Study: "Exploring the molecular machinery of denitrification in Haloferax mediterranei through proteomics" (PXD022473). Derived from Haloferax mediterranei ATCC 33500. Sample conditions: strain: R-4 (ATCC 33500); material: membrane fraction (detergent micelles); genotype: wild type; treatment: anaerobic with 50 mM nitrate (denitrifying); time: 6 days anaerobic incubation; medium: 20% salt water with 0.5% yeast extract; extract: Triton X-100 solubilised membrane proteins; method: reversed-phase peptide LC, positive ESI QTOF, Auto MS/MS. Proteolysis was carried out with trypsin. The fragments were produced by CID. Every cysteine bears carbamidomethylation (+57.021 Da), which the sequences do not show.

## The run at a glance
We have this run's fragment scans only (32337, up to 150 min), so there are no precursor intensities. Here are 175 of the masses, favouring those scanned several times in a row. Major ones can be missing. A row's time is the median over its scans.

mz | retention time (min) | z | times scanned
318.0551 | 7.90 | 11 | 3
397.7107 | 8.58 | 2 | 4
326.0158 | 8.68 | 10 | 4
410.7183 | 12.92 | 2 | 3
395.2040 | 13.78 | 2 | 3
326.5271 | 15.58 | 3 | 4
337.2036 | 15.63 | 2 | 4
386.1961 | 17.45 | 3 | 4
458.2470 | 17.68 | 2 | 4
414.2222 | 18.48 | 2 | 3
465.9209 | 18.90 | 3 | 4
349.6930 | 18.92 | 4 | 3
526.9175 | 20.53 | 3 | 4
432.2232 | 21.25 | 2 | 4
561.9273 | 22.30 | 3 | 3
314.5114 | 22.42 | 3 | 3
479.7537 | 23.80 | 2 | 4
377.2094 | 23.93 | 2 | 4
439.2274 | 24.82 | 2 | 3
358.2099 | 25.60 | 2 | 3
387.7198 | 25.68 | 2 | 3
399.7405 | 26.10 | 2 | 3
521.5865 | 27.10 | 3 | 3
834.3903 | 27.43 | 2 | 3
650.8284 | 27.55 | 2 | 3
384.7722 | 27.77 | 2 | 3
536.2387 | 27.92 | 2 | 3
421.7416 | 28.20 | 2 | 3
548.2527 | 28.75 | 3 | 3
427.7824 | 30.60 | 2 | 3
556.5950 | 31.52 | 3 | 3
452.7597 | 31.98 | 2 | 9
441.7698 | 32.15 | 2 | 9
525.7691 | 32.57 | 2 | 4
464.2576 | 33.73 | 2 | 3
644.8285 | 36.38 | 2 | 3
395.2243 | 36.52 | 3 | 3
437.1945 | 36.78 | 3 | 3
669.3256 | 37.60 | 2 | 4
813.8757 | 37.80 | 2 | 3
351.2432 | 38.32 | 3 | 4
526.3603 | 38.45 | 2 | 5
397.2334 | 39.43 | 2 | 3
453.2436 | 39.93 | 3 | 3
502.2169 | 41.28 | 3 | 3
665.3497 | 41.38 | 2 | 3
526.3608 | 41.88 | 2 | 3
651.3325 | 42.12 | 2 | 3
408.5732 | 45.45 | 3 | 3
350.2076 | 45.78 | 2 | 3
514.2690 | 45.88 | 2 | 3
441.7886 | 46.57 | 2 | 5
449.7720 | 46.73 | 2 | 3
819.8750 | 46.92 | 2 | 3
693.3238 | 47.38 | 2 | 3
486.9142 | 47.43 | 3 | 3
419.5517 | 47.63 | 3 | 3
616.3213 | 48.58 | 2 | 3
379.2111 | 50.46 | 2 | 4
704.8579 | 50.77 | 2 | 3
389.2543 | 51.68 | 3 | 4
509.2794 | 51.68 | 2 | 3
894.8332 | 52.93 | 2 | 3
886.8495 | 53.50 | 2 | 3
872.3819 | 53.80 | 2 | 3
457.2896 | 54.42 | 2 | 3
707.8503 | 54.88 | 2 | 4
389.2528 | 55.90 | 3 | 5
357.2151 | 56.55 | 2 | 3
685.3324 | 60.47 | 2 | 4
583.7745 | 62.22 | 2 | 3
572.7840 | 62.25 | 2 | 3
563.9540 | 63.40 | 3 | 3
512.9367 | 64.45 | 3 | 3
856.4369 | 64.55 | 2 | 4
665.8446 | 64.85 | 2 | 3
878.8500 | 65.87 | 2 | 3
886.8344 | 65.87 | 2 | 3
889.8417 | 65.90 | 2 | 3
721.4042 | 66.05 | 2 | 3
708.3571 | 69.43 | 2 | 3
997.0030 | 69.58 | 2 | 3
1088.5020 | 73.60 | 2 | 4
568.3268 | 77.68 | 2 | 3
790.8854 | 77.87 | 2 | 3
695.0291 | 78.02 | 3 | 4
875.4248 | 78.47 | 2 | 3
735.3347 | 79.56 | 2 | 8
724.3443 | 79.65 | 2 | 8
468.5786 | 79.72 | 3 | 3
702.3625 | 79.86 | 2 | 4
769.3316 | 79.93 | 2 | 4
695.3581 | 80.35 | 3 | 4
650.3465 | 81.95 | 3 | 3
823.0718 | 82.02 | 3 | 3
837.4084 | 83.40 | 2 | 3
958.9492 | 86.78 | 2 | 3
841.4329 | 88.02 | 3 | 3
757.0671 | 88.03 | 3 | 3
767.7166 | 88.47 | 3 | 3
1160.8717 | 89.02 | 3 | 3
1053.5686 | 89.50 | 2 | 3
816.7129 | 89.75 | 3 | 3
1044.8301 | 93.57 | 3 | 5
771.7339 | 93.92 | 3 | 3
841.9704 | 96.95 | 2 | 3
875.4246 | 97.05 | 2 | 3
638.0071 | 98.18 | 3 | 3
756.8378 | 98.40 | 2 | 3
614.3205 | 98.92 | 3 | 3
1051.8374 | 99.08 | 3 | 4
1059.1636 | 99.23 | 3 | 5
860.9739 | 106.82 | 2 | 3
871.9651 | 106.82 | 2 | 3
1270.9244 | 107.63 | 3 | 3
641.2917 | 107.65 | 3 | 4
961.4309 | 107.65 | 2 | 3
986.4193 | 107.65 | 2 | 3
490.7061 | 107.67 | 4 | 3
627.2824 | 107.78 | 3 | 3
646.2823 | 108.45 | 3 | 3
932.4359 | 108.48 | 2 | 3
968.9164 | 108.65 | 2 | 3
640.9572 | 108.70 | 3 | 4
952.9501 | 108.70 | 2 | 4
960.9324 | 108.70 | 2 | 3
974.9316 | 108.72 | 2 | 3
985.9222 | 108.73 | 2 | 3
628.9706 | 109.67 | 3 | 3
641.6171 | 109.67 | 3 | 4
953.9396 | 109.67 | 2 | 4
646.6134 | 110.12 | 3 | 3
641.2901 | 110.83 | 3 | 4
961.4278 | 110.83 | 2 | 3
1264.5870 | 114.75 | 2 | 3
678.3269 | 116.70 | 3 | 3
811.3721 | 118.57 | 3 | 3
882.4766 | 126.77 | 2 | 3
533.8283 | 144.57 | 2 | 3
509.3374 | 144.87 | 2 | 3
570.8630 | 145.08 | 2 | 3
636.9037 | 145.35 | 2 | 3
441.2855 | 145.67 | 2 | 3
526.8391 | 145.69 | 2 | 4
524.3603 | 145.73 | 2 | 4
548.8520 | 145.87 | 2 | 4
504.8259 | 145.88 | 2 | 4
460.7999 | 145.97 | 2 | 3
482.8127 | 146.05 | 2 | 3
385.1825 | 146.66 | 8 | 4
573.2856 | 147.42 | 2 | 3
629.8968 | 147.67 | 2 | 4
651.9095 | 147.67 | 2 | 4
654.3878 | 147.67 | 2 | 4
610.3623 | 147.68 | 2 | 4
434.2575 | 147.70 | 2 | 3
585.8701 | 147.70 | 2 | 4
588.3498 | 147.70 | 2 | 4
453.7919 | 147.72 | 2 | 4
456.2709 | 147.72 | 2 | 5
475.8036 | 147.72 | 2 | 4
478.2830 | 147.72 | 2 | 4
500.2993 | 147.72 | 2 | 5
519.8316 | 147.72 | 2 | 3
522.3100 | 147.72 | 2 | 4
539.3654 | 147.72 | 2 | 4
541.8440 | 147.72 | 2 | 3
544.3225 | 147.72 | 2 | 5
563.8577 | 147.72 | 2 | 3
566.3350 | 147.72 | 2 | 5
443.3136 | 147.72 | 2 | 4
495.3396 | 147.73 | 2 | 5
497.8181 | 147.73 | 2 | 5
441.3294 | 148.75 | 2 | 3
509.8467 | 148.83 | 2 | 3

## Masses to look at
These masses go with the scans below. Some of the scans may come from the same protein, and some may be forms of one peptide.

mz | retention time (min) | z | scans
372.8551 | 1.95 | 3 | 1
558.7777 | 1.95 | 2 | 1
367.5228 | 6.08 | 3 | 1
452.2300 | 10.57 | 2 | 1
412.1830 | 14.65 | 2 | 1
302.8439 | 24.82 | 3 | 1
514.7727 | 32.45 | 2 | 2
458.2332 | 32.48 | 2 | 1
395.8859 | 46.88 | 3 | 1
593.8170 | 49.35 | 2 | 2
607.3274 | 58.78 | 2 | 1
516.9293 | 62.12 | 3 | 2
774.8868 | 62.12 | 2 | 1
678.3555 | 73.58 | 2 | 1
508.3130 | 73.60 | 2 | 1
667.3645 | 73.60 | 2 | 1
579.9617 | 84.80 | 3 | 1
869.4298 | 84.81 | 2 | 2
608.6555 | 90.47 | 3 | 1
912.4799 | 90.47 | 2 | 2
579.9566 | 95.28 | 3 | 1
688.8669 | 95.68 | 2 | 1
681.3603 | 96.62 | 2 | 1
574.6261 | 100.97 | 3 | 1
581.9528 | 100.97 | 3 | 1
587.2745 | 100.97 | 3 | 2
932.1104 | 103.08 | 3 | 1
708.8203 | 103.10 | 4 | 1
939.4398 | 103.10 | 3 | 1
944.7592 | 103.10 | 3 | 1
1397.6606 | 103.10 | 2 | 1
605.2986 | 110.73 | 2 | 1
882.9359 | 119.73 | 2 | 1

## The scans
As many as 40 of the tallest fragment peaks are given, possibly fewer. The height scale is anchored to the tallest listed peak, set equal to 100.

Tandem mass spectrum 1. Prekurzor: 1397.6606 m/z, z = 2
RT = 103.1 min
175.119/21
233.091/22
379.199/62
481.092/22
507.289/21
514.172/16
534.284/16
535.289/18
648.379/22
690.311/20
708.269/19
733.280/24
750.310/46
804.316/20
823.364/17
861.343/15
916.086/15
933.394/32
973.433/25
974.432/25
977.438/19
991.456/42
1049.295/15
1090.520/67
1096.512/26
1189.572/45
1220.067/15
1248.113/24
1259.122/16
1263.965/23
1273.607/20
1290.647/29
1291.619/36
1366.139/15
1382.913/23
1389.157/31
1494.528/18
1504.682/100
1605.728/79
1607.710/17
Candidates: {"MFEDNIAGLVVTPEDDDGEVLGVMTK": "90%"}
From: CBS domain-containing protein (cbs, I3R769)
Annotated peaks: 379.199 = y3; 535.289 = y5; 648.379 = y6; 733.280 = b6-NH3; 750.310 = b6; 804.316 = b7-NH3; 861.343 = b8-NH3; 973.433 = b9-H2O; 974.432 = b9-NH3; 991.456 = b9; 1090.520 = b10; 1273.607 = b12-NH3; 1290.647 = b12; 1389.157 = parent-NH3++; 1504.682 = y14; 1605.728 = y15

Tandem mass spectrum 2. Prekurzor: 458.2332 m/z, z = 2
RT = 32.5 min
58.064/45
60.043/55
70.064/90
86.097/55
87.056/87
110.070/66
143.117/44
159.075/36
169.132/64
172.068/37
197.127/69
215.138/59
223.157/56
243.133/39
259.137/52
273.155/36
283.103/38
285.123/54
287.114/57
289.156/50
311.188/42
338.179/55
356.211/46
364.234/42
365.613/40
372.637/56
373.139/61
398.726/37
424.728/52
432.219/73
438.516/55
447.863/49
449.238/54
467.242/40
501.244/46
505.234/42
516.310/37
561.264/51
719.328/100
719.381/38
Candidates: no confident match

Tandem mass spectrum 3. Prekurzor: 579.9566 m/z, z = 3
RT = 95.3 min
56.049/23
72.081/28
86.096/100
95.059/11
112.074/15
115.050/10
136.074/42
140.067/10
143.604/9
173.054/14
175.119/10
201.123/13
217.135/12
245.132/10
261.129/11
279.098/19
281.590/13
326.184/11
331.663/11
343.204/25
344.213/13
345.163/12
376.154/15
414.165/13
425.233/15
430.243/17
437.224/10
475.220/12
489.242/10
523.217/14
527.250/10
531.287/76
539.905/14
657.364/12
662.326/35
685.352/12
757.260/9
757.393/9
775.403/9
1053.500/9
Candidates: {"M[+15.9949]LDLPVYDLMTSPAR": "99%"}
From: CBS domain-containing protein (cbs, I3R769)
Annotated peaks: 72.081 = immonium V; 86.096 = immonium L/I; 136.074 = immonium Y; 175.119 = y1; 217.135 = int LM-CO; 245.132 = int LM; 261.129 = b2; 279.098 = int YD; 326.184 = y3-NH3; 331.663 = y6++; 343.204 = y3; 376.154 = b3; 430.243 = y4; 475.220 = int PVYD; 489.242 = b4; 523.217 = int YDLM; 527.250 = y9++; 531.287 = y5; 657.364 = a6; 662.326 = y6; 685.352 = b6; 757.393 = y7-H2O; 775.403 = y7; 1053.500 = y9

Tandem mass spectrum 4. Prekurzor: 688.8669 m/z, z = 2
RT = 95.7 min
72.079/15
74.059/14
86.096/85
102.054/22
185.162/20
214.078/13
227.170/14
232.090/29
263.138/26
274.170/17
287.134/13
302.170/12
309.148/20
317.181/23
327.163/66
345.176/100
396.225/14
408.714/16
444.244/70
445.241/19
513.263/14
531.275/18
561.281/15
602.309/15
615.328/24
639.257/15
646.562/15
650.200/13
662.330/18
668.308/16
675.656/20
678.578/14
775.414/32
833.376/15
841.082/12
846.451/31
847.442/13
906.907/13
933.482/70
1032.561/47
Candidates: {"[+43.0058]-STIVSAITEVADK": "90%"}
From: CBS domain-containing protein (cbs, I3R769)
Annotated peaks: 72.079 = immonium V; 74.059 = immonium T; 86.096 = immonium L/I; 102.054 = immonium E; 214.078 = b2-H2O; 232.090 = b2; 317.181 = a3; 327.163 = b3-H2O; 345.176 = b3; 444.244 = b4; 513.263 = b5-H2O; 531.275 = b5; 561.281 = y5; 602.309 = b6; 615.328 = y12-NH3++; 662.330 = y6; 775.414 = y7; 846.451 = y8; 933.482 = y9; 1032.561 = y10

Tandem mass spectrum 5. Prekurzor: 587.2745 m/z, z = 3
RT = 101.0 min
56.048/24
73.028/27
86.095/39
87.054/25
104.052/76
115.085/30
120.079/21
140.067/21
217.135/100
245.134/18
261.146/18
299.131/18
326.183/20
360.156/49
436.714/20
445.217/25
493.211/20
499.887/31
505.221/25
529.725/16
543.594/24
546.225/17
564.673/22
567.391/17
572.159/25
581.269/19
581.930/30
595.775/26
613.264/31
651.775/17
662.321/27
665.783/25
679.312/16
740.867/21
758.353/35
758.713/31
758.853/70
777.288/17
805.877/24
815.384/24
Candidates: no peptide assigned

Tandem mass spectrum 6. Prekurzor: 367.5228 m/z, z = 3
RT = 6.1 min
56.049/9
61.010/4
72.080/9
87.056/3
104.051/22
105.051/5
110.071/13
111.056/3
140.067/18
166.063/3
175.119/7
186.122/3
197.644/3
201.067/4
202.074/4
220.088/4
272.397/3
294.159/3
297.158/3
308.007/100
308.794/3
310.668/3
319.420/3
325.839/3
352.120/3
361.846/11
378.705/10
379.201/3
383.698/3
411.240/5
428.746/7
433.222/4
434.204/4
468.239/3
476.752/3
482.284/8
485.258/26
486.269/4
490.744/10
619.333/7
Candidates: {"MNVHHAHVR": "99%"}
From: CBS domain-containing protein (cbs, I3R769)
Annotated peaks: 72.080 = immonium V; 87.056 = immonium N; 104.051 = immonium M; 110.071 = immonium H; 175.119 = y1; 361.846 = parent-NH3+++; 378.705 = y6++; 411.240 = y3; 476.752 = y8-NH3++; 482.284 = y4; 485.258 = y8++; 619.333 = y5

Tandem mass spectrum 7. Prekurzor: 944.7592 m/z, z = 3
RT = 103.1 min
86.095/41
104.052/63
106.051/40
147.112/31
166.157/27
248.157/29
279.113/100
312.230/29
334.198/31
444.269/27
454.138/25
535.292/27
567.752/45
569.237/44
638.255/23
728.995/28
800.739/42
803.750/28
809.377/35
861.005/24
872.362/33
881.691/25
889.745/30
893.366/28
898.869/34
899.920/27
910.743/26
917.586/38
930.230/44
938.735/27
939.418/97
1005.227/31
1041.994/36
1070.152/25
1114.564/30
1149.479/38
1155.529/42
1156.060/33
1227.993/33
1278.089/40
Candidates: {"MFEDNIAGLVVTPEDDDGEVLGVMTK plus a calcium ion in place of two protons (+37.947 Da), site not determined": "25%", "something unlisted": "75%"}
From: CBS domain-containing protein (cbs, I3R769), if the peptide is right
Annotated peaks: 86.095 = immonium L/I; 104.052 = immonium M; 147.112 = y1; 248.157 = y2; 279.113 = b2; 535.292 = y5; 938.735 = parent-H2O+++; 1041.994 = y20++; 1155.529 = y22++

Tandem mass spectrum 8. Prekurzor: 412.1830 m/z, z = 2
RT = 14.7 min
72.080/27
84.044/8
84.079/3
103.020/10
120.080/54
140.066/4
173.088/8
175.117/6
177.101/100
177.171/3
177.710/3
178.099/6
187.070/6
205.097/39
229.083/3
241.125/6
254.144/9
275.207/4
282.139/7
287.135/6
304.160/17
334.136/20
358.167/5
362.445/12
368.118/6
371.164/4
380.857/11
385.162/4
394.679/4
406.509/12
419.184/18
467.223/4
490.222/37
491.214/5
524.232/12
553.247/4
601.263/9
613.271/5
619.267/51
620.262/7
Candidates: {"GFEADER": "99%"}
From: CBS domain-containing protein (cbs, I3R769)
Annotated peaks: 84.044 = immonium E-H2O; 120.080 = immonium F; 175.117 = y1; 177.101 = a2; 187.070 = int AD; 205.097 = b2; 287.135 = y2-NH3; 304.160 = y2; 334.136 = b3; 419.184 = y3; 490.222 = y4; 601.263 = y5-H2O; 619.267 = y5

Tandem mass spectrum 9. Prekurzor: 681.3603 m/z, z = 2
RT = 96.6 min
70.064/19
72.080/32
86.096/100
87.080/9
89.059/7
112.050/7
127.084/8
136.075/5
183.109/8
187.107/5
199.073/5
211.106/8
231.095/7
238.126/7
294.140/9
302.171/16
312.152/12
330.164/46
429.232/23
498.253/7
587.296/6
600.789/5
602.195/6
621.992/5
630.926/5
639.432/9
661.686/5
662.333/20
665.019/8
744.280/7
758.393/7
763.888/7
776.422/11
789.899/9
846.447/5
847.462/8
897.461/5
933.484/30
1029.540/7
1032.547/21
Compared with scan 4, this peptide measures about 15.01 Da lighter. The peaks in common include scan 4's y6, y8, y9 and y10. Moved by the same mass: scan 4's b3 to 330.164, b4 to 429.232, b6 to 587.296.
Candidates: {"[+27.9949]-STIVSAITEVADK": "75%", "S[+27.9949]TIVSAITEVADK": "10%", "something unlisted": "15%"}
From: CBS domain-containing protein (cbs, I3R769)
Annotated peaks (top candidate): 72.080 = immonium V; 86.096 = immonium L/I; 187.107 = int VS; 199.073 = b2-H2O; 231.095 = int TE; 302.171 = a3; 312.152 = b3-H2O; 330.164 = b3; 429.232 = b4; 498.253 = b5-H2O; 587.296 = b6; 662.333 = y6; 758.393 = y7-NH3; 846.447 = y8; 933.484 = y9; 1029.540 = b10; 1032.547 = y10

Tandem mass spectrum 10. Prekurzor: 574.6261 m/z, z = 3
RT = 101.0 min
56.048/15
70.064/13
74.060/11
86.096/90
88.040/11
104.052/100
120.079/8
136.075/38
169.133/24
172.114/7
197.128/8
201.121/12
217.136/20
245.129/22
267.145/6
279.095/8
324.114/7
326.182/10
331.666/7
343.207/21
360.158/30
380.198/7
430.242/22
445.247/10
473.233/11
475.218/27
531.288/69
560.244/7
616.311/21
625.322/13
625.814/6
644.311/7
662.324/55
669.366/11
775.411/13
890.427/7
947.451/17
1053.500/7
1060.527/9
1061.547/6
Compared with scan 3, the neutral mass is about 15.99 Da lighter. The peaks in common include scan 3's y3, y4, y5, y6, y6++, y7 and y9. Shifted by that mass: scan 3's b3 to 360.158, b6 to 669.366.
Candidates: {"MLDLPVYDLMTSPAR": "99%"}
From: CBS domain-containing protein (cbs, I3R769)
Annotated peaks: 70.064 = immonium P; 74.060 = immonium T; 86.096 = immonium L/I; 88.040 = immonium D; 104.052 = immonium M; 136.075 = immonium Y; 169.133 = int PV-CO; 197.128 = int PV; 217.136 = a2; 245.129 = b2; 279.095 = int YD; 326.182 = y3-NH3; 331.666 = y6++; 343.207 = y3; 360.158 = b3; 430.242 = y4; 445.247 = a4; 473.233 = b4; 475.218 = int PVYD; 531.288 = y5; 616.311 = y11-H2O++; 625.322 = y11++; 644.311 = y6-H2O; 662.324 = y6; 669.366 = b6; 775.411 = y7; 890.427 = y8; 947.451 = b8; 1053.500 = y9; 1060.527 = b9

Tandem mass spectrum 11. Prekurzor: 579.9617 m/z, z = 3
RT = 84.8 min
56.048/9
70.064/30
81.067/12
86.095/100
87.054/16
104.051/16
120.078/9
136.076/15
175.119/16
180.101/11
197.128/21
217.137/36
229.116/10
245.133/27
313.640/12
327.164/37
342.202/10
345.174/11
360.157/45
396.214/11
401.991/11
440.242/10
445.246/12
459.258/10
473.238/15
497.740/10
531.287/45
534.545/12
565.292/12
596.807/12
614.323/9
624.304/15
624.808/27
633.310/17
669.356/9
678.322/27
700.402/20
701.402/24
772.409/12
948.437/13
Relative to scan 10, this peptide measures about 16.01 Da heavier. Shared peaks include scan 10's b2, b3, b4, b6 and y5. Moved by the same mass, divided by the ion's charge: that scan's y6 to 678.322, y11++ to 633.310.
Candidates: {"MLDLPVYDLM[+15.9949]TSPAR": "90%"}
From: CBS domain-containing protein (cbs, I3R769)
Annotated peaks: 70.064 = immonium P; 86.095 = immonium L/I; 104.051 = immonium M; 136.076 = immonium Y; 175.119 = y1; 197.128 = int PV; 217.137 = a2; 229.116 = int LD; 245.133 = b2; 342.202 = int LDL; 360.157 = b3; 396.214 = y7++; 445.246 = a4; 473.238 = b4; 531.287 = y5; 614.323 = y6-CH4SO; 624.304 = y11-H2O++; 624.808 = y11-NH3++; 633.310 = y11++; 669.356 = b6; 678.322 = y6

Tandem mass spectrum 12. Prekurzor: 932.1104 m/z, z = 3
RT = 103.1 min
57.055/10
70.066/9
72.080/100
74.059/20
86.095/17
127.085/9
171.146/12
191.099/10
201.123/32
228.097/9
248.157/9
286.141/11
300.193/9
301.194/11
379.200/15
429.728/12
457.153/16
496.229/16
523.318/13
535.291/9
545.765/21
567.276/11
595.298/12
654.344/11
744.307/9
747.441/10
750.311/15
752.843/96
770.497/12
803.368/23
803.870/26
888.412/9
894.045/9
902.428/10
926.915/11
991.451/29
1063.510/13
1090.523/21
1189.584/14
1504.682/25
The same neutral mass as scan 1, at another charge and at about the same time. Shared peaks include that scan's b6, b9, b10, y3, y5 and y14.
Candidates: {"MFEDNIAGLVVTPEDDDGEVLGVMTK": "90%"}
From: CBS domain-containing protein (cbs, I3R769)
Annotated peaks: 70.066 = immonium P; 72.080 = immonium V; 74.059 = y1++; 86.095 = immonium L/I; 201.123 = int VT; 248.157 = y2; 286.141 = int GEV; 300.193 = int VVT; 379.200 = y3; 457.153 = int PEDD; 535.291 = y5; 747.441 = y7; 750.311 = b6; 752.843 = y14++; 803.368 = y15++; 803.870 = y15++ iso1; 902.428 = y17++; 991.451 = b9; 1090.523 = b10; 1189.584 = b11; 1504.682 = y14

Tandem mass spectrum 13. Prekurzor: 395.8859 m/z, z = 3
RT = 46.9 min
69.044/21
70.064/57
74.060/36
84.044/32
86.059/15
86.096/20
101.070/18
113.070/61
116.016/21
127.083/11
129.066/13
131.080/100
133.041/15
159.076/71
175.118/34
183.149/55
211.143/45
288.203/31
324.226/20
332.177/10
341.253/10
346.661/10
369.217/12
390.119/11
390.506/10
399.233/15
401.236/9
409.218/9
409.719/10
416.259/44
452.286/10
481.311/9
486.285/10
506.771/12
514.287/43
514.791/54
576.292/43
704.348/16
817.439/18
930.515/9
Candidates: {"GTPLIQCQIR": "99%"}
From: CBS domain-containing protein (cbs, I3R769)
Annotated peaks: 70.064 = immonium P; 74.060 = immonium T; 84.044 = immonium Q-NH3; 86.096 = immonium L/I; 101.070 = immonium Q; 131.080 = a2; 133.041 = immonium C(cam); 159.076 = b2; 175.118 = y1; 183.149 = int PL-CO; 211.143 = int PL; 288.203 = y2; 324.226 = int PLI; 369.217 = b4; 399.233 = y3-NH3; 409.218 = y6++; 416.259 = y3; 452.286 = int PLIQ; 514.287 = y8++; 514.791 = y8++ iso1; 576.292 = y4; 704.348 = y5; 817.439 = y6; 930.515 = y7

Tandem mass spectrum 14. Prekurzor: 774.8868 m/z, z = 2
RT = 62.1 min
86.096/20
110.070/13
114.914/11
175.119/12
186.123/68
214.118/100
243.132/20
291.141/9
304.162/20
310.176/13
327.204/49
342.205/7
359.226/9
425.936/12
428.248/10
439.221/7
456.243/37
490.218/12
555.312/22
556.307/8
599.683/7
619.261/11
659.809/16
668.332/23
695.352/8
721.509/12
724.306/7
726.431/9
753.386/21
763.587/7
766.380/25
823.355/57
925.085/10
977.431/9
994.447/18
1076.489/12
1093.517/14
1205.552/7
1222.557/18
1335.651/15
Against scan 8, the neutral mass is about 725.41 Da heavier. The peaks in common include scan 8's y1, y2, y4 and y5.
Candidates: {"NVLEVK[+43.0058]GFEADER": "90%"}
From: CBS domain-containing protein (cbs, I3R769)
Annotated peaks: 86.096 = immonium L/I; 175.119 = y1; 186.123 = a2; 214.118 = b2; 243.132 = int LE; 304.162 = y2; 310.176 = b3-NH3; 327.204 = b3; 428.248 = a4; 439.221 = b4-NH3; 456.243 = b4; 490.218 = y4; 555.312 = b5; 619.261 = y5; 659.809 = y11-NH3++; 668.332 = y11++; 766.380 = parent-NH3++; 823.355 = y7; 977.431 = y8-NH3; 994.447 = y8; 1076.489 = y9-NH3; 1093.517 = y9; 1205.552 = y10-NH3; 1222.557 = y10; 1335.651 = y11

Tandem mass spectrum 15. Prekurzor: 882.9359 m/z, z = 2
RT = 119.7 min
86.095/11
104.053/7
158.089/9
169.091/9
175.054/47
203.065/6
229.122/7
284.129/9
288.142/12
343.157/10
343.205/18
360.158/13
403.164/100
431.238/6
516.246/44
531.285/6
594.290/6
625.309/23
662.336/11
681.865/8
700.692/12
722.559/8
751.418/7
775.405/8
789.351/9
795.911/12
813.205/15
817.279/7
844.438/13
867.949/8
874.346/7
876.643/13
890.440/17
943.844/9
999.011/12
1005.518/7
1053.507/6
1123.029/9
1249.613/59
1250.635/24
Relative to scan 10, this peptide measures about 43.00 Da heavier. Recurring here: that scan's y3, y5, y6, y7, y8, y9 and y11++. Moved by the same mass: that scan's b3 to 403.164, b4 to 516.246.
Candidates: {"[+43.0058]-MLDLPVYDLMTSPAR": "90%"}
From: CBS domain-containing protein (cbs, I3R769)
Annotated peaks: 86.095 = immonium L/I; 104.053 = immonium M; 175.054 = b1; 288.142 = b2; 343.205 = y3; 360.158 = int DLM; 403.164 = b3; 516.246 = b4; 531.285 = y5; 625.309 = y11++; 662.336 = y6; 681.865 = y12++; 775.405 = y7; 795.911 = y14++; 890.440 = y8; 1053.507 = y9; 1249.613 = y11

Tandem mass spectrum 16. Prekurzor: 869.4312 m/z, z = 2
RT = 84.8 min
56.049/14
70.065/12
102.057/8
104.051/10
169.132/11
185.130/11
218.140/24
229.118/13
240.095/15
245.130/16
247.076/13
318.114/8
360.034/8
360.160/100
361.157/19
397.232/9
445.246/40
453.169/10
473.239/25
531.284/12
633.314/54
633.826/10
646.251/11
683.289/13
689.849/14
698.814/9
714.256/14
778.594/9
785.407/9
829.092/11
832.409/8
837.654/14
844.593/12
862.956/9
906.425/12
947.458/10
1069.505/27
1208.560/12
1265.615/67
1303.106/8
Same neutral mass as scan 11, at another charge and at about the same time. The peaks in common include that scan's b2, b3, b4, y5 and y11++.
Candidates: {"MLDLPVYDLM[+15.9949]TSPAR": "99%"}
From: CBS domain-containing protein (cbs, I3R769)
Annotated peaks: 70.065 = immonium P; 104.051 = immonium M; 229.118 = int LD; 245.130 = b2; 360.160 = b3; 445.246 = a4; 473.239 = b4; 531.284 = y5; 633.314 = y11++; 689.849 = y12++; 832.409 = b7; 906.425 = y8; 947.458 = b8; 1069.505 = y9; 1265.615 = y11

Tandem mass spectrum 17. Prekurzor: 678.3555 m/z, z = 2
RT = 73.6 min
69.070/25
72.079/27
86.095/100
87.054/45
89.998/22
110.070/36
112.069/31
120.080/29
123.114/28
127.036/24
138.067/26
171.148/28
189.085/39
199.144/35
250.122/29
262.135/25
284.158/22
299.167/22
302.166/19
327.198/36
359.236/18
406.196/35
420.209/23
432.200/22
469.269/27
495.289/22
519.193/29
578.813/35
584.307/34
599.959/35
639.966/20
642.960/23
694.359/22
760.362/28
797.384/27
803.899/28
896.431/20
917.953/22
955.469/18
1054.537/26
Candidates: {"STIVSAITEVADK + a sodium ion in place of a proton (+21.982 Da) (site open)": "40%", "something unlisted": "60%"}
From: CBS domain-containing protein (cbs, I3R769), if the peptide is right
Annotated peaks: 72.079 = immonium V; 86.095 = immonium L/I; 189.085 = b2; 262.135 = y2; 284.158 = b3-H2O; 302.166 = b3; 584.307 = y11++; 797.384 = y7; 955.469 = y9; 1054.537 = y10

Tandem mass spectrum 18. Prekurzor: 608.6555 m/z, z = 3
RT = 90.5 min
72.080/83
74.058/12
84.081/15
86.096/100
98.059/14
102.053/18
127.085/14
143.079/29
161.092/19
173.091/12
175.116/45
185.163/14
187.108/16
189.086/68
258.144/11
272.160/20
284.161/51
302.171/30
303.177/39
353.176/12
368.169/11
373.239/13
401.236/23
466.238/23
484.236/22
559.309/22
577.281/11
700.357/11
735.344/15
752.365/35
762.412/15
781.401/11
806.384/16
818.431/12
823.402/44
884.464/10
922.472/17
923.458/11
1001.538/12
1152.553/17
Candidates: {"STIVSAITEVADK[+43.0058]YQR": "90%"}
From: CBS domain-containing protein (cbs, I3R769)
Annotated peaks: 72.080 = immonium V; 86.096 = immonium L/I; 102.053 = immonium E; 161.092 = a2; 175.116 = y1; 187.108 = int VS; 189.086 = b2; 258.144 = int VSA; 272.160 = int SAI; 284.161 = b3-H2O; 302.171 = b3; 303.177 = y2; 368.169 = y5-NH3++; 401.236 = b4; 466.238 = y3; 559.309 = b6; 735.344 = y5-NH3; 752.365 = y5; 806.384 = y6-NH3; 818.431 = y14++; 823.402 = y6; 884.464 = b9-H2O; 922.472 = y7; 1001.538 = b10; 1152.553 = y9

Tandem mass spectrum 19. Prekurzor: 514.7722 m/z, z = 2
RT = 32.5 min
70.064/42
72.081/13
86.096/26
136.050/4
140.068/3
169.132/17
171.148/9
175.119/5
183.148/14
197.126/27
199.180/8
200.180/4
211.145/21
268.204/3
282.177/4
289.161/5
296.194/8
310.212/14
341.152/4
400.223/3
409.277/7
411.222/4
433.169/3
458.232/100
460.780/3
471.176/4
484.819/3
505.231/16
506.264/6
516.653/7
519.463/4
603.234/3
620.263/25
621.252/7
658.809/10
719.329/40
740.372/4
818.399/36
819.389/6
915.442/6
Candidates: {"LPVVDSENR": "99%"}
From: CBS domain-containing protein (cbs, I3R769)
Annotated peaks: 70.064 = immonium P; 72.081 = immonium V; 86.096 = immonium L/I; 169.132 = int PV-CO; 175.119 = y1; 183.148 = a2; 197.126 = int PV; 211.145 = b2; 289.161 = y2; 296.194 = int PVV; 310.212 = b3; 409.277 = b4; 411.222 = int PVVD; 458.232 = y8++; 505.231 = y4; 506.264 = parent-NH3++; 603.234 = y5-NH3; 620.263 = y5; 719.329 = y6; 740.372 = b7; 818.399 = y7; 915.442 = y8

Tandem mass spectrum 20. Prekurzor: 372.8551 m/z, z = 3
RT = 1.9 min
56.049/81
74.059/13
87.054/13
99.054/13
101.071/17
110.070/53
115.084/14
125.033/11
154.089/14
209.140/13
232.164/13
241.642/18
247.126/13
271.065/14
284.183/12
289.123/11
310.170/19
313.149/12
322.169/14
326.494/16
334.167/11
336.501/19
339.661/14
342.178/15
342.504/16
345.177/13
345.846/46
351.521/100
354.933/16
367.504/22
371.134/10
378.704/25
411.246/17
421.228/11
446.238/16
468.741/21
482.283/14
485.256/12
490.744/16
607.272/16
Relative to scan 6, the neutral mass is about 16.00 Da heavier. Recurring here: scan 6's y3, y4, y6++ and y8++.
Candidates: {"M[+15.9949]NVHHAHVR": "99%"}
From: CBS domain-containing protein (cbs, I3R769)
Annotated peaks: 87.054 = immonium N; 110.070 = immonium H; 241.642 = y4++; 310.170 = y5++; 351.521 = parent-CH4SO+++; 378.704 = y6++; 411.246 = y3; 482.283 = y4; 485.256 = y8++

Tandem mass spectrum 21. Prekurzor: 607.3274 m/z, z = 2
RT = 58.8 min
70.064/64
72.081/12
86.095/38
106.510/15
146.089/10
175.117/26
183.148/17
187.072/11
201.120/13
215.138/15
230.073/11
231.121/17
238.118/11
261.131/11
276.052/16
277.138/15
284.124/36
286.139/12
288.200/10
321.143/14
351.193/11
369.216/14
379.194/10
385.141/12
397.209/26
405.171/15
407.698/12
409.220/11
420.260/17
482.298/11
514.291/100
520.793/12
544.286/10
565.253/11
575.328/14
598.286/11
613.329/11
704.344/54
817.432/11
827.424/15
Compared with scan 13, this peptide measures about 28.00 Da heavier. The peaks in common include scan 13's y1, y2, y5, y6, y6++ and y8++.
Candidates: {"[+27.9949]-GTPLIQCQIR": "70%", "GT[+27.9949]PLIQCQIR": "15%", "something unlisted": "15%"}
From: CBS domain-containing protein (cbs, I3R769)
Annotated peaks (top candidate): 70.064 = immonium P; 86.095 = immonium L/I; 175.117 = y1; 187.072 = b2; 284.124 = b3; 288.200 = y2; 379.194 = b4-H2O; 397.209 = b4; 409.220 = y6++; 514.291 = y8++; 704.344 = y5; 817.432 = y6

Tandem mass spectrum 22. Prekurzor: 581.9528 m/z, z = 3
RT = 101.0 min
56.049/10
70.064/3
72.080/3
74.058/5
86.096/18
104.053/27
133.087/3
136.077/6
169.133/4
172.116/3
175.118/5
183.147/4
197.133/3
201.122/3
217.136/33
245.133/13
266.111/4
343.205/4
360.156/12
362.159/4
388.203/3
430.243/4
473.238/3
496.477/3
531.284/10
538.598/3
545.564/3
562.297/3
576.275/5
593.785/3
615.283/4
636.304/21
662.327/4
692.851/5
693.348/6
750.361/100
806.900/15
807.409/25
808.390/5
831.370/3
Compared with scan 10, this peptide measures about 21.98 Da heavier. Recurring here: that scan's b2, b3, b4, y3, y4, y5 and y6. Moved by the same mass, divided by the ion's charge: that scan's y11++ to 636.304.
Candidates: {"MLDLPVYDLMTSPAR with a sodium ion in place of a proton (+21.982 Da); the site is not settled": "90%"}
From: CBS domain-containing protein (cbs, I3R769)
Annotated peaks: 70.064 = immonium P; 72.080 = immonium V; 74.058 = immonium T; 86.096 = immonium L/I; 104.053 = immonium M; 136.077 = immonium Y; 175.118 = y1; 217.136 = a2; 245.133 = b2; 343.205 = y3; 360.156 = b3; 388.203 = y7++; 430.243 = y4; 473.238 = b4; 531.284 = y5; 576.275 = parent-NH3+++; 636.304 = y11++; 662.327 = y6; 692.851 = y12++; 693.348 = y12++ iso1; 750.361 = y13++; 806.900 = y14++; 807.409 = y14++ iso1

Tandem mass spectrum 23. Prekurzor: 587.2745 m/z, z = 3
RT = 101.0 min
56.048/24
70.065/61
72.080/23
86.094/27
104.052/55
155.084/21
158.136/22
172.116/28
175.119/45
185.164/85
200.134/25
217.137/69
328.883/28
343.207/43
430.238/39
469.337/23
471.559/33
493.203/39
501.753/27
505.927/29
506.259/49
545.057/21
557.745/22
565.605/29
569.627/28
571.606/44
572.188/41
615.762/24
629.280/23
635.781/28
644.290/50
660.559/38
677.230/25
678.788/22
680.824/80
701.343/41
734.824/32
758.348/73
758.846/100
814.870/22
Candidates: {"MLDLPVYDLMTSPAR and a calcium ion in place of two protons (+37.947 Da), position not fixed by the fragments": "40%", "something unlisted": "60%"}
From: CBS domain-containing protein (cbs, I3R769), if the peptide is right
Annotated peaks: 70.065 = immonium P; 72.080 = immonium V; 86.094 = immonium L/I; 104.052 = immonium M; 175.119 = y1; 217.137 = a2; 343.207 = y3; 430.238 = y4; 635.781 = y11-NH3++; 644.290 = y11++; 758.348 = y13++; 758.846 = y13++ iso1

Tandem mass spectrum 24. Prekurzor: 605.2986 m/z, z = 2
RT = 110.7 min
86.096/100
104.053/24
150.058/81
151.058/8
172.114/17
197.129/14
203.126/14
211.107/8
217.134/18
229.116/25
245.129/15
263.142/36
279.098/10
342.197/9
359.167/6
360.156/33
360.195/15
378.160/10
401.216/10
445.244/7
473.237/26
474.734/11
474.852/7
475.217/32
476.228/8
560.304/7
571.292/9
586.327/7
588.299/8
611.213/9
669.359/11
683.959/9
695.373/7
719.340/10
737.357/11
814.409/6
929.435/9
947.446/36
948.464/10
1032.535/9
Relative to scan 10, the neutral mass is about 512.27 Da lighter. Shared peaks include that scan's b2, b3, b4, b6 and b8. Shifted by that mass: scan 10's y7 to 263.142 (y2 here), y8 to 378.160 (y3 here).
Candidates: {"MLDLPVYDLM": "99%"}
From: CBS domain-containing protein (cbs, I3R769)
Annotated peaks: 86.096 = immonium L/I; 104.053 = immonium M; 150.058 = y1; 197.129 = int PV; 217.134 = a2; 229.116 = int LD; 245.129 = b2; 263.142 = y2; 279.098 = int YD; 360.156 = b3; 378.160 = y3; 445.244 = a4; 473.237 = b4; 475.217 = int PVYD; 588.299 = int PVYDL; 669.359 = b6; 719.340 = y6-H2O; 737.357 = y6; 814.409 = b7-H2O; 929.435 = b8-H2O; 947.446 = b8

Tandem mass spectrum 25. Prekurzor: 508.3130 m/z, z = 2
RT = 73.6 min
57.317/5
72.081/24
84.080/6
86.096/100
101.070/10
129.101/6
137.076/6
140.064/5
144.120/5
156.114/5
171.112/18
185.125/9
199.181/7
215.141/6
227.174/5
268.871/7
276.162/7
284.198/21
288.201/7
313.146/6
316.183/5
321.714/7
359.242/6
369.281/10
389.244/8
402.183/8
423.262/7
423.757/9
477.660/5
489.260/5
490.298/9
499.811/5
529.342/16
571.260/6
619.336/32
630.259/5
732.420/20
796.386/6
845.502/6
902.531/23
Candidates: {"IGLLETLTR": "99%"}
From: CBS domain-containing protein (cbs, I3R769)
Annotated peaks: 86.096 = immonium L/I; 171.112 = b2; 199.181 = int LL-CO; 227.174 = int LL; 276.162 = y2; 284.198 = b3; 316.183 = int TLT; 389.244 = y3; 423.262 = y7++; 490.298 = y4; 619.336 = y5; 732.420 = y6; 845.502 = y7; 902.531 = y8

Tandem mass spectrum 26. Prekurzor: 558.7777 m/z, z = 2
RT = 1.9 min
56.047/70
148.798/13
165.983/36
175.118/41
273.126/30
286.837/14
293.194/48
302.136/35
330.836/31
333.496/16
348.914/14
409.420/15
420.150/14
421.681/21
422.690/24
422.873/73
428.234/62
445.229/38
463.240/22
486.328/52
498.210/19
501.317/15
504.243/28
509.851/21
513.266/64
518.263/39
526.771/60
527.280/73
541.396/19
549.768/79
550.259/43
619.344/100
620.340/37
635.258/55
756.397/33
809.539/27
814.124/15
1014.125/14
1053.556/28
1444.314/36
Candidates: {"M[+15.9949]NVHHAHVR": "99%"}
From: CBS domain-containing protein (cbs, I3R769)
Annotated peaks: 175.118 = y1; 428.234 = y7++; 445.229 = int VHHA; 498.210 = b4; 549.768 = parent-H2O++; 550.259 = parent-NH3++; 619.344 = y5; 756.397 = y6

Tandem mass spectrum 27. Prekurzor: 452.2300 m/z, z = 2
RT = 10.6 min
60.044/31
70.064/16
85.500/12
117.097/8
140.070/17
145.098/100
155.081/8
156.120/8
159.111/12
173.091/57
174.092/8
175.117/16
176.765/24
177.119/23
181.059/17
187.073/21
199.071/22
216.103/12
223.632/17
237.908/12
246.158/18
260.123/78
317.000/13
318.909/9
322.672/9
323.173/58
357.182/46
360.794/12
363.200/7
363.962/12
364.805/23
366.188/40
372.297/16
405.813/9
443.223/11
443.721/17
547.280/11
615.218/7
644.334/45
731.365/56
Candidates: {"TASPGESVR": "98%"}
From: CBS domain-containing protein (cbs, I3R769)
Annotated peaks: 60.044 = immonium S; 70.064 = immonium P; 145.098 = a2; 155.081 = b2-H2O; 173.091 = b2; 174.092 = b2 iso1; 175.117 = y1; 187.073 = int GE; 260.123 = b3; 322.672 = y6++; 357.182 = b4; 366.188 = y7++; 443.223 = parent-H2O++; 443.721 = parent-NH3++; 547.280 = y5; 644.334 = y6; 731.365 = y7

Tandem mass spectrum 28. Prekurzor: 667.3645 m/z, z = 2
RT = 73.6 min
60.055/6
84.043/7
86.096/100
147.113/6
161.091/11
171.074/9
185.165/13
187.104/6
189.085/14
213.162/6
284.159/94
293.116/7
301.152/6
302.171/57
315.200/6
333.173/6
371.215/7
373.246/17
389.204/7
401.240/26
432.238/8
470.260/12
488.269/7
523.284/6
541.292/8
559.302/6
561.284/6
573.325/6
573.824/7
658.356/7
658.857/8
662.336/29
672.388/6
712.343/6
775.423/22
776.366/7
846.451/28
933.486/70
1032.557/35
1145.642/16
Against scan 4, this peptide measures about 43.00 Da lighter. Shared peaks include that scan's y5, y6, y7, y8, y9 and y10. Moved by the same mass: scan 4's b2 to 189.085, b3 to 302.171, b4 to 401.240, b5 to 488.269, b6 to 559.302.
Candidates: {"STIVSAITEVADK": "99%"}
From: CBS domain-containing protein (cbs, I3R769)
Annotated peaks: 84.043 = immonium E-H2O; 86.096 = immonium L/I; 147.113 = y1; 161.091 = a2; 171.074 = b2-H2O; 189.085 = b2; 284.159 = b3-H2O; 302.171 = b3; 333.173 = y3; 373.246 = a4; 401.240 = b4; 432.238 = y4; 470.260 = b5-H2O; 488.269 = b5; 541.292 = b6-H2O; 559.302 = b6; 561.284 = y5; 573.325 = y11++; 573.824 = y11++ iso1; 658.356 = parent-H2O++; 658.857 = parent-NH3++; 662.336 = y6; 672.388 = b7; 775.423 = y7; 846.451 = y8; 933.486 = y9; 1032.557 = y10; 1145.642 = y11

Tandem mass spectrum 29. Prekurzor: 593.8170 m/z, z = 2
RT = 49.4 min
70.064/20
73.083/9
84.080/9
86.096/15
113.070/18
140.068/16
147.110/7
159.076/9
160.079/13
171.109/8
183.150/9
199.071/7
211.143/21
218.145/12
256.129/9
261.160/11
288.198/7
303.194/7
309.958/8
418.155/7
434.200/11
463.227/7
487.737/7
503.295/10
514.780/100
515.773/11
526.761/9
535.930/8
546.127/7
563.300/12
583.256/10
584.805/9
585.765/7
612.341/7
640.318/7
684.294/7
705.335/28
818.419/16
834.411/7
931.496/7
Relative to scan 13, this peptide measures about 0.98 Da heavier. Recurring here: scan 13's b2 and y2. Shifted by that mass, divided by the ion's charge: scan 13's y5 to 705.335, y6 to 818.419, y7 to 931.496, y8++ to 514.780.
Candidates: {"GTPLIQ[+0.9840]CQIR": "50%", "GTPLIQCQ[+0.9840]IR": "45%"}
From: CBS domain-containing protein (cbs, I3R769)
Annotated peaks (top candidate): 70.064 = immonium P; 86.096 = immonium L/I; 159.076 = b2; 183.150 = int PL-CO; 211.143 = int PL; 256.129 = b3; 288.198 = y2; 514.780 = y8++; 584.805 = parent-H2O++; 705.335 = y5; 818.419 = y6; 931.496 = y7

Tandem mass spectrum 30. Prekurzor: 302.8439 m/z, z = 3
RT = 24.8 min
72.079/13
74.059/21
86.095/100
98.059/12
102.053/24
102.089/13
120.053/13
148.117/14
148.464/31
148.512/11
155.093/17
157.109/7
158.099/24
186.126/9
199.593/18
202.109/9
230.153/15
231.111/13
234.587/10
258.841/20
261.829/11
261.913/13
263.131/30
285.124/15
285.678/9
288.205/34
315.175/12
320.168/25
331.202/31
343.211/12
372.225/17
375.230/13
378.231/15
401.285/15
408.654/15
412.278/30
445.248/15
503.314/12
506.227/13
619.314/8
Candidates: {"YRGQ[+0.9840]LLR": "90%"}
From: CBS domain-containing protein (cbs, I3R769)
Annotated peaks: 86.095 = immonium L/I; 157.109 = y1-H2O; 288.205 = y2; 320.168 = b2; 372.225 = y6++; 401.285 = y3; 506.227 = b4; 619.314 = b5

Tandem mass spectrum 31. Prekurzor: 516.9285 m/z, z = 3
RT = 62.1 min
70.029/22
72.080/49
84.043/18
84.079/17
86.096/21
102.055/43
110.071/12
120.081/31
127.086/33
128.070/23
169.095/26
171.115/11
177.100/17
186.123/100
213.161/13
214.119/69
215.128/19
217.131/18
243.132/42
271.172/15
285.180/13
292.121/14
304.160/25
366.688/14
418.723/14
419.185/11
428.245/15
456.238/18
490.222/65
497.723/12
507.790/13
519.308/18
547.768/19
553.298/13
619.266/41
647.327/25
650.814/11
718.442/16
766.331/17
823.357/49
Same neutral mass as scan 14, at another charge and at about the same time. Recurring here: scan 14's b2, b4, y2, y4, y5 and y7.
Candidates: {"NVLEVK[+43.0058]GFEADER": "90%"}
From: CBS domain-containing protein (cbs, I3R769)
Annotated peaks: 72.080 = immonium V; 84.043 = immonium E-H2O; 86.096 = immonium L/I; 102.055 = immonium E; 120.081 = immonium F; 186.123 = a2; 214.119 = b2; 243.132 = int LE; 271.172 = int VK[+43.0058]; 304.160 = y2; 419.185 = y3; 428.245 = a4; 456.238 = b4; 490.222 = y4; 497.723 = y8++; 619.266 = y5; 766.331 = y6; 823.357 = y7

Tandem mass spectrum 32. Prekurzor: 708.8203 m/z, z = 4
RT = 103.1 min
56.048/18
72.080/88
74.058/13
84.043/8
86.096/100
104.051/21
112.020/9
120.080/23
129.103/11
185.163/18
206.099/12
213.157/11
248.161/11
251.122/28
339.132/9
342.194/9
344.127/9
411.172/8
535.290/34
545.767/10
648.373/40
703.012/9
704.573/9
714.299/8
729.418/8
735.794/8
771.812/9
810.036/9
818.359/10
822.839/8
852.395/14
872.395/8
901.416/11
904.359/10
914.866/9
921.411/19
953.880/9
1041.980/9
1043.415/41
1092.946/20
Candidates: {"MFEDNIAGLVVTPEDDDGEVLGVMTK plus a calcium ion in place of two protons (+37.947 Da), site not determined": "40%", "something unlisted": "60%"}
From: CBS domain-containing protein (cbs, I3R769), if the peptide is right
Annotated peaks: 72.080 = immonium V; 84.043 = immonium E-H2O; 86.096 = immonium L/I; 104.051 = immonium M; 120.080 = immonium F; 129.103 = y1-H2O; 185.163 = int LV-CO; 213.157 = int LV; 248.161 = y2; 251.122 = a2; 535.290 = y5; 648.373 = y6; 771.812 = y14++; 921.411 = y17++; 1041.980 = y20++

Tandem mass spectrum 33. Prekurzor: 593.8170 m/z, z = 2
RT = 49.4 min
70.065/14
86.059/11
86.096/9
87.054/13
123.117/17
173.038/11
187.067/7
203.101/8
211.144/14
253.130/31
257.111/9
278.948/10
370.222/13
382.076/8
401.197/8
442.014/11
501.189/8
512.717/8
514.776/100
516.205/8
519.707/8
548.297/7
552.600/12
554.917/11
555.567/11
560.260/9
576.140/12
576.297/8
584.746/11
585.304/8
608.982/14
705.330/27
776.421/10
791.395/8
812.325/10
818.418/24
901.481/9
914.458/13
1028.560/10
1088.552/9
Against scan 13, the neutral mass is about 0.98 Da heavier. Recurring here: that scan's y4. Moved by the same mass, divided by the ion's charge: scan 13's y5 to 705.330, y6 to 818.418, y8++ to 514.776.
Candidates: {"GTPLIQ[+0.9840]CQIR": "65%", "something unlisted": "35%"}
From: CBS domain-containing protein (cbs, I3R769), if the peptide is right
Annotated peaks: 70.065 = immonium P; 86.096 = immonium L/I; 211.144 = int PL; 401.197 = y6-NH3++; 514.776 = y8++; 576.297 = y4; 585.304 = parent-NH3++; 705.330 = y5; 818.418 = y6; 914.458 = y7-NH3; 1028.560 = y8

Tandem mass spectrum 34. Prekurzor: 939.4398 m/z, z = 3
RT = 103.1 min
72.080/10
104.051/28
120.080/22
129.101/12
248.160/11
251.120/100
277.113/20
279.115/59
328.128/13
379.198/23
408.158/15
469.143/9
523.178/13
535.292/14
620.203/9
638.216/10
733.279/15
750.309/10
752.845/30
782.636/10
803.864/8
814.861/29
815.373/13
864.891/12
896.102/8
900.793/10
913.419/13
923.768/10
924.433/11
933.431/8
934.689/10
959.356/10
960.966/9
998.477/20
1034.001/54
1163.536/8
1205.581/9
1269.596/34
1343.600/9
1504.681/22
Candidates: unassigned

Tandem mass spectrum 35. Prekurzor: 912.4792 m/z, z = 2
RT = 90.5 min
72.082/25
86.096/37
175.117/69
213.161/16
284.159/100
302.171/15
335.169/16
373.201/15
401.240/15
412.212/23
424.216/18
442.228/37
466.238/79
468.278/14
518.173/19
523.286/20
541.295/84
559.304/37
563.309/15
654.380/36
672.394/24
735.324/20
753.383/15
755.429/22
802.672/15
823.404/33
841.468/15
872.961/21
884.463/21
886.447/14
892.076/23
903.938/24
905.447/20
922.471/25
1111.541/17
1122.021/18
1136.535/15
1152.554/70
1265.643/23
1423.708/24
The same neutral mass as scan 18, at another charge and at about the same time. The peaks in common include scan 18's b3, b4, b6, y1, y3, y6, y7 and y9.
Candidates: {"STIVSAITEVADK[+43.0058]YQR": "85%", "something unlisted": "15%"}
From: CBS domain-containing protein (cbs, I3R769)
Annotated peaks: 72.082 = immonium V; 86.096 = immonium L/I; 175.117 = y1; 213.161 = int IV; 284.159 = b3-H2O; 302.171 = b3; 335.169 = int K[+43.0058]Y; 401.240 = b4; 466.238 = y3; 541.295 = b6-H2O; 559.304 = b6; 654.380 = b7-H2O; 672.394 = b7; 753.383 = y13-NH3++; 755.429 = b8-H2O; 823.404 = y6; 884.463 = b9-H2O; 905.447 = y7-NH3; 922.471 = y7; 1152.554 = y9; 1265.643 = y10; 1423.708 = y12

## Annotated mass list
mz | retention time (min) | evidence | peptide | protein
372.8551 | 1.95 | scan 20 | M[+15.9949]NVHHAHVR | cbs
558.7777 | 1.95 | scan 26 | M[+15.9949]NVHHAHVR | cbs
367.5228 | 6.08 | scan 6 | MNVHHAHVR | cbs
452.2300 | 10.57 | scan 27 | TASPGESVR | cbs
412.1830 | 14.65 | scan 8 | GFEADER | cbs
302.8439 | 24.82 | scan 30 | YRGQ[+0.9840]LLR | cbs
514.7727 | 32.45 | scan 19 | LPVVDSENR | cbs
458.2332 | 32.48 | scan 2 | no label | -
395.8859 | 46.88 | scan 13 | GTPLIQCQIR | cbs
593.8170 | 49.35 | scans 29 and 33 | GTPLIQ[+0.9840]CQIR (uncertain) | cbs, if the peptide is right
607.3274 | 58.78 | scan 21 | [+27.9949]-GTPLIQCQIR (site uncertain) | cbs
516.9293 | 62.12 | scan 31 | NVLEVK[+43.0058]GFEADER | cbs
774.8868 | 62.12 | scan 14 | NVLEVK[+43.0058]GFEADER | cbs
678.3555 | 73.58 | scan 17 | STIVSAITEVADK plus a sodium ion in place of a proton (+21.982 Da), site not determined (only a guess) | cbs, if the peptide is right
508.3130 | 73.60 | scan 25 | IGLLETLTR | cbs
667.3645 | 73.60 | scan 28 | STIVSAITEVADK | cbs
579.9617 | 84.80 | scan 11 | MLDLPVYDLM[+15.9949]TSPAR | cbs
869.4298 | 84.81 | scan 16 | MLDLPVYDLM[+15.9949]TSPAR | cbs
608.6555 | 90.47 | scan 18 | STIVSAITEVADK[+43.0058]YQR | cbs
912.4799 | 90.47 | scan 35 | STIVSAITEVADK[+43.0058]YQR | cbs
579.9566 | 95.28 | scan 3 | M[+15.9949]LDLPVYDLMTSPAR | cbs
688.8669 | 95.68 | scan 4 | [+43.0058]-STIVSAITEVADK | cbs
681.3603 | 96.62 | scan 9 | [+27.9949]-STIVSAITEVADK (site uncertain) | cbs
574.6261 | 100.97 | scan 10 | MLDLPVYDLMTSPAR | cbs
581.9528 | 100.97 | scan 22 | MLDLPVYDLMTSPAR, carrying a sodium ion in place of a proton (+21.982 Da) at an undetermined site | cbs
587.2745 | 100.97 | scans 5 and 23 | MLDLPVYDLMTSPAR plus a calcium ion in place of two protons (+37.947 Da), site not determined (only a guess) | cbs, if the peptide is right
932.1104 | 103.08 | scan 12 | MFEDNIAGLVVTPEDDDGEVLGVMTK | cbs
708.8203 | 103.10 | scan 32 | MFEDNIAGLVVTPEDDDGEVLGVMTK and a calcium ion in place of two protons (+37.947 Da), position not fixed by the fragments (only a guess) | cbs, if the peptide is right
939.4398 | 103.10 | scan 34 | no label | -
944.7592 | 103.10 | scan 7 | MFEDNIAGLVVTPEDDDGEVLGVMTK, carrying a calcium ion in place of two protons (+37.947 Da) at an undetermined site (only a guess) | cbs, if the peptide is right
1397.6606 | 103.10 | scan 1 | MFEDNIAGLVVTPEDDDGEVLGVMTK | cbs
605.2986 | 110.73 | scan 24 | MLDLPVYDLM | cbs
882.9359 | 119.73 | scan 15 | [+43.0058]-MLDLPVYDLMTSPAR | cbs

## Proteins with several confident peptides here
- Scans 1, 3, 4, 6, 8, 9, 10, 11, 12, 13, 14, 15, 16, 18, 19, 20, 21, 22, 24, 25, 26, 27, 28, 29, 30, 31 and 35: 13 peptides of CBS domain-containing protein (cbs, I3R769). These scans cover residues 156-164, 197-220, 226-251, 273-306, 316-325 and 356-375 of its 380 residues. Scans 7, 17, 23, 32 and 33 may belong here too.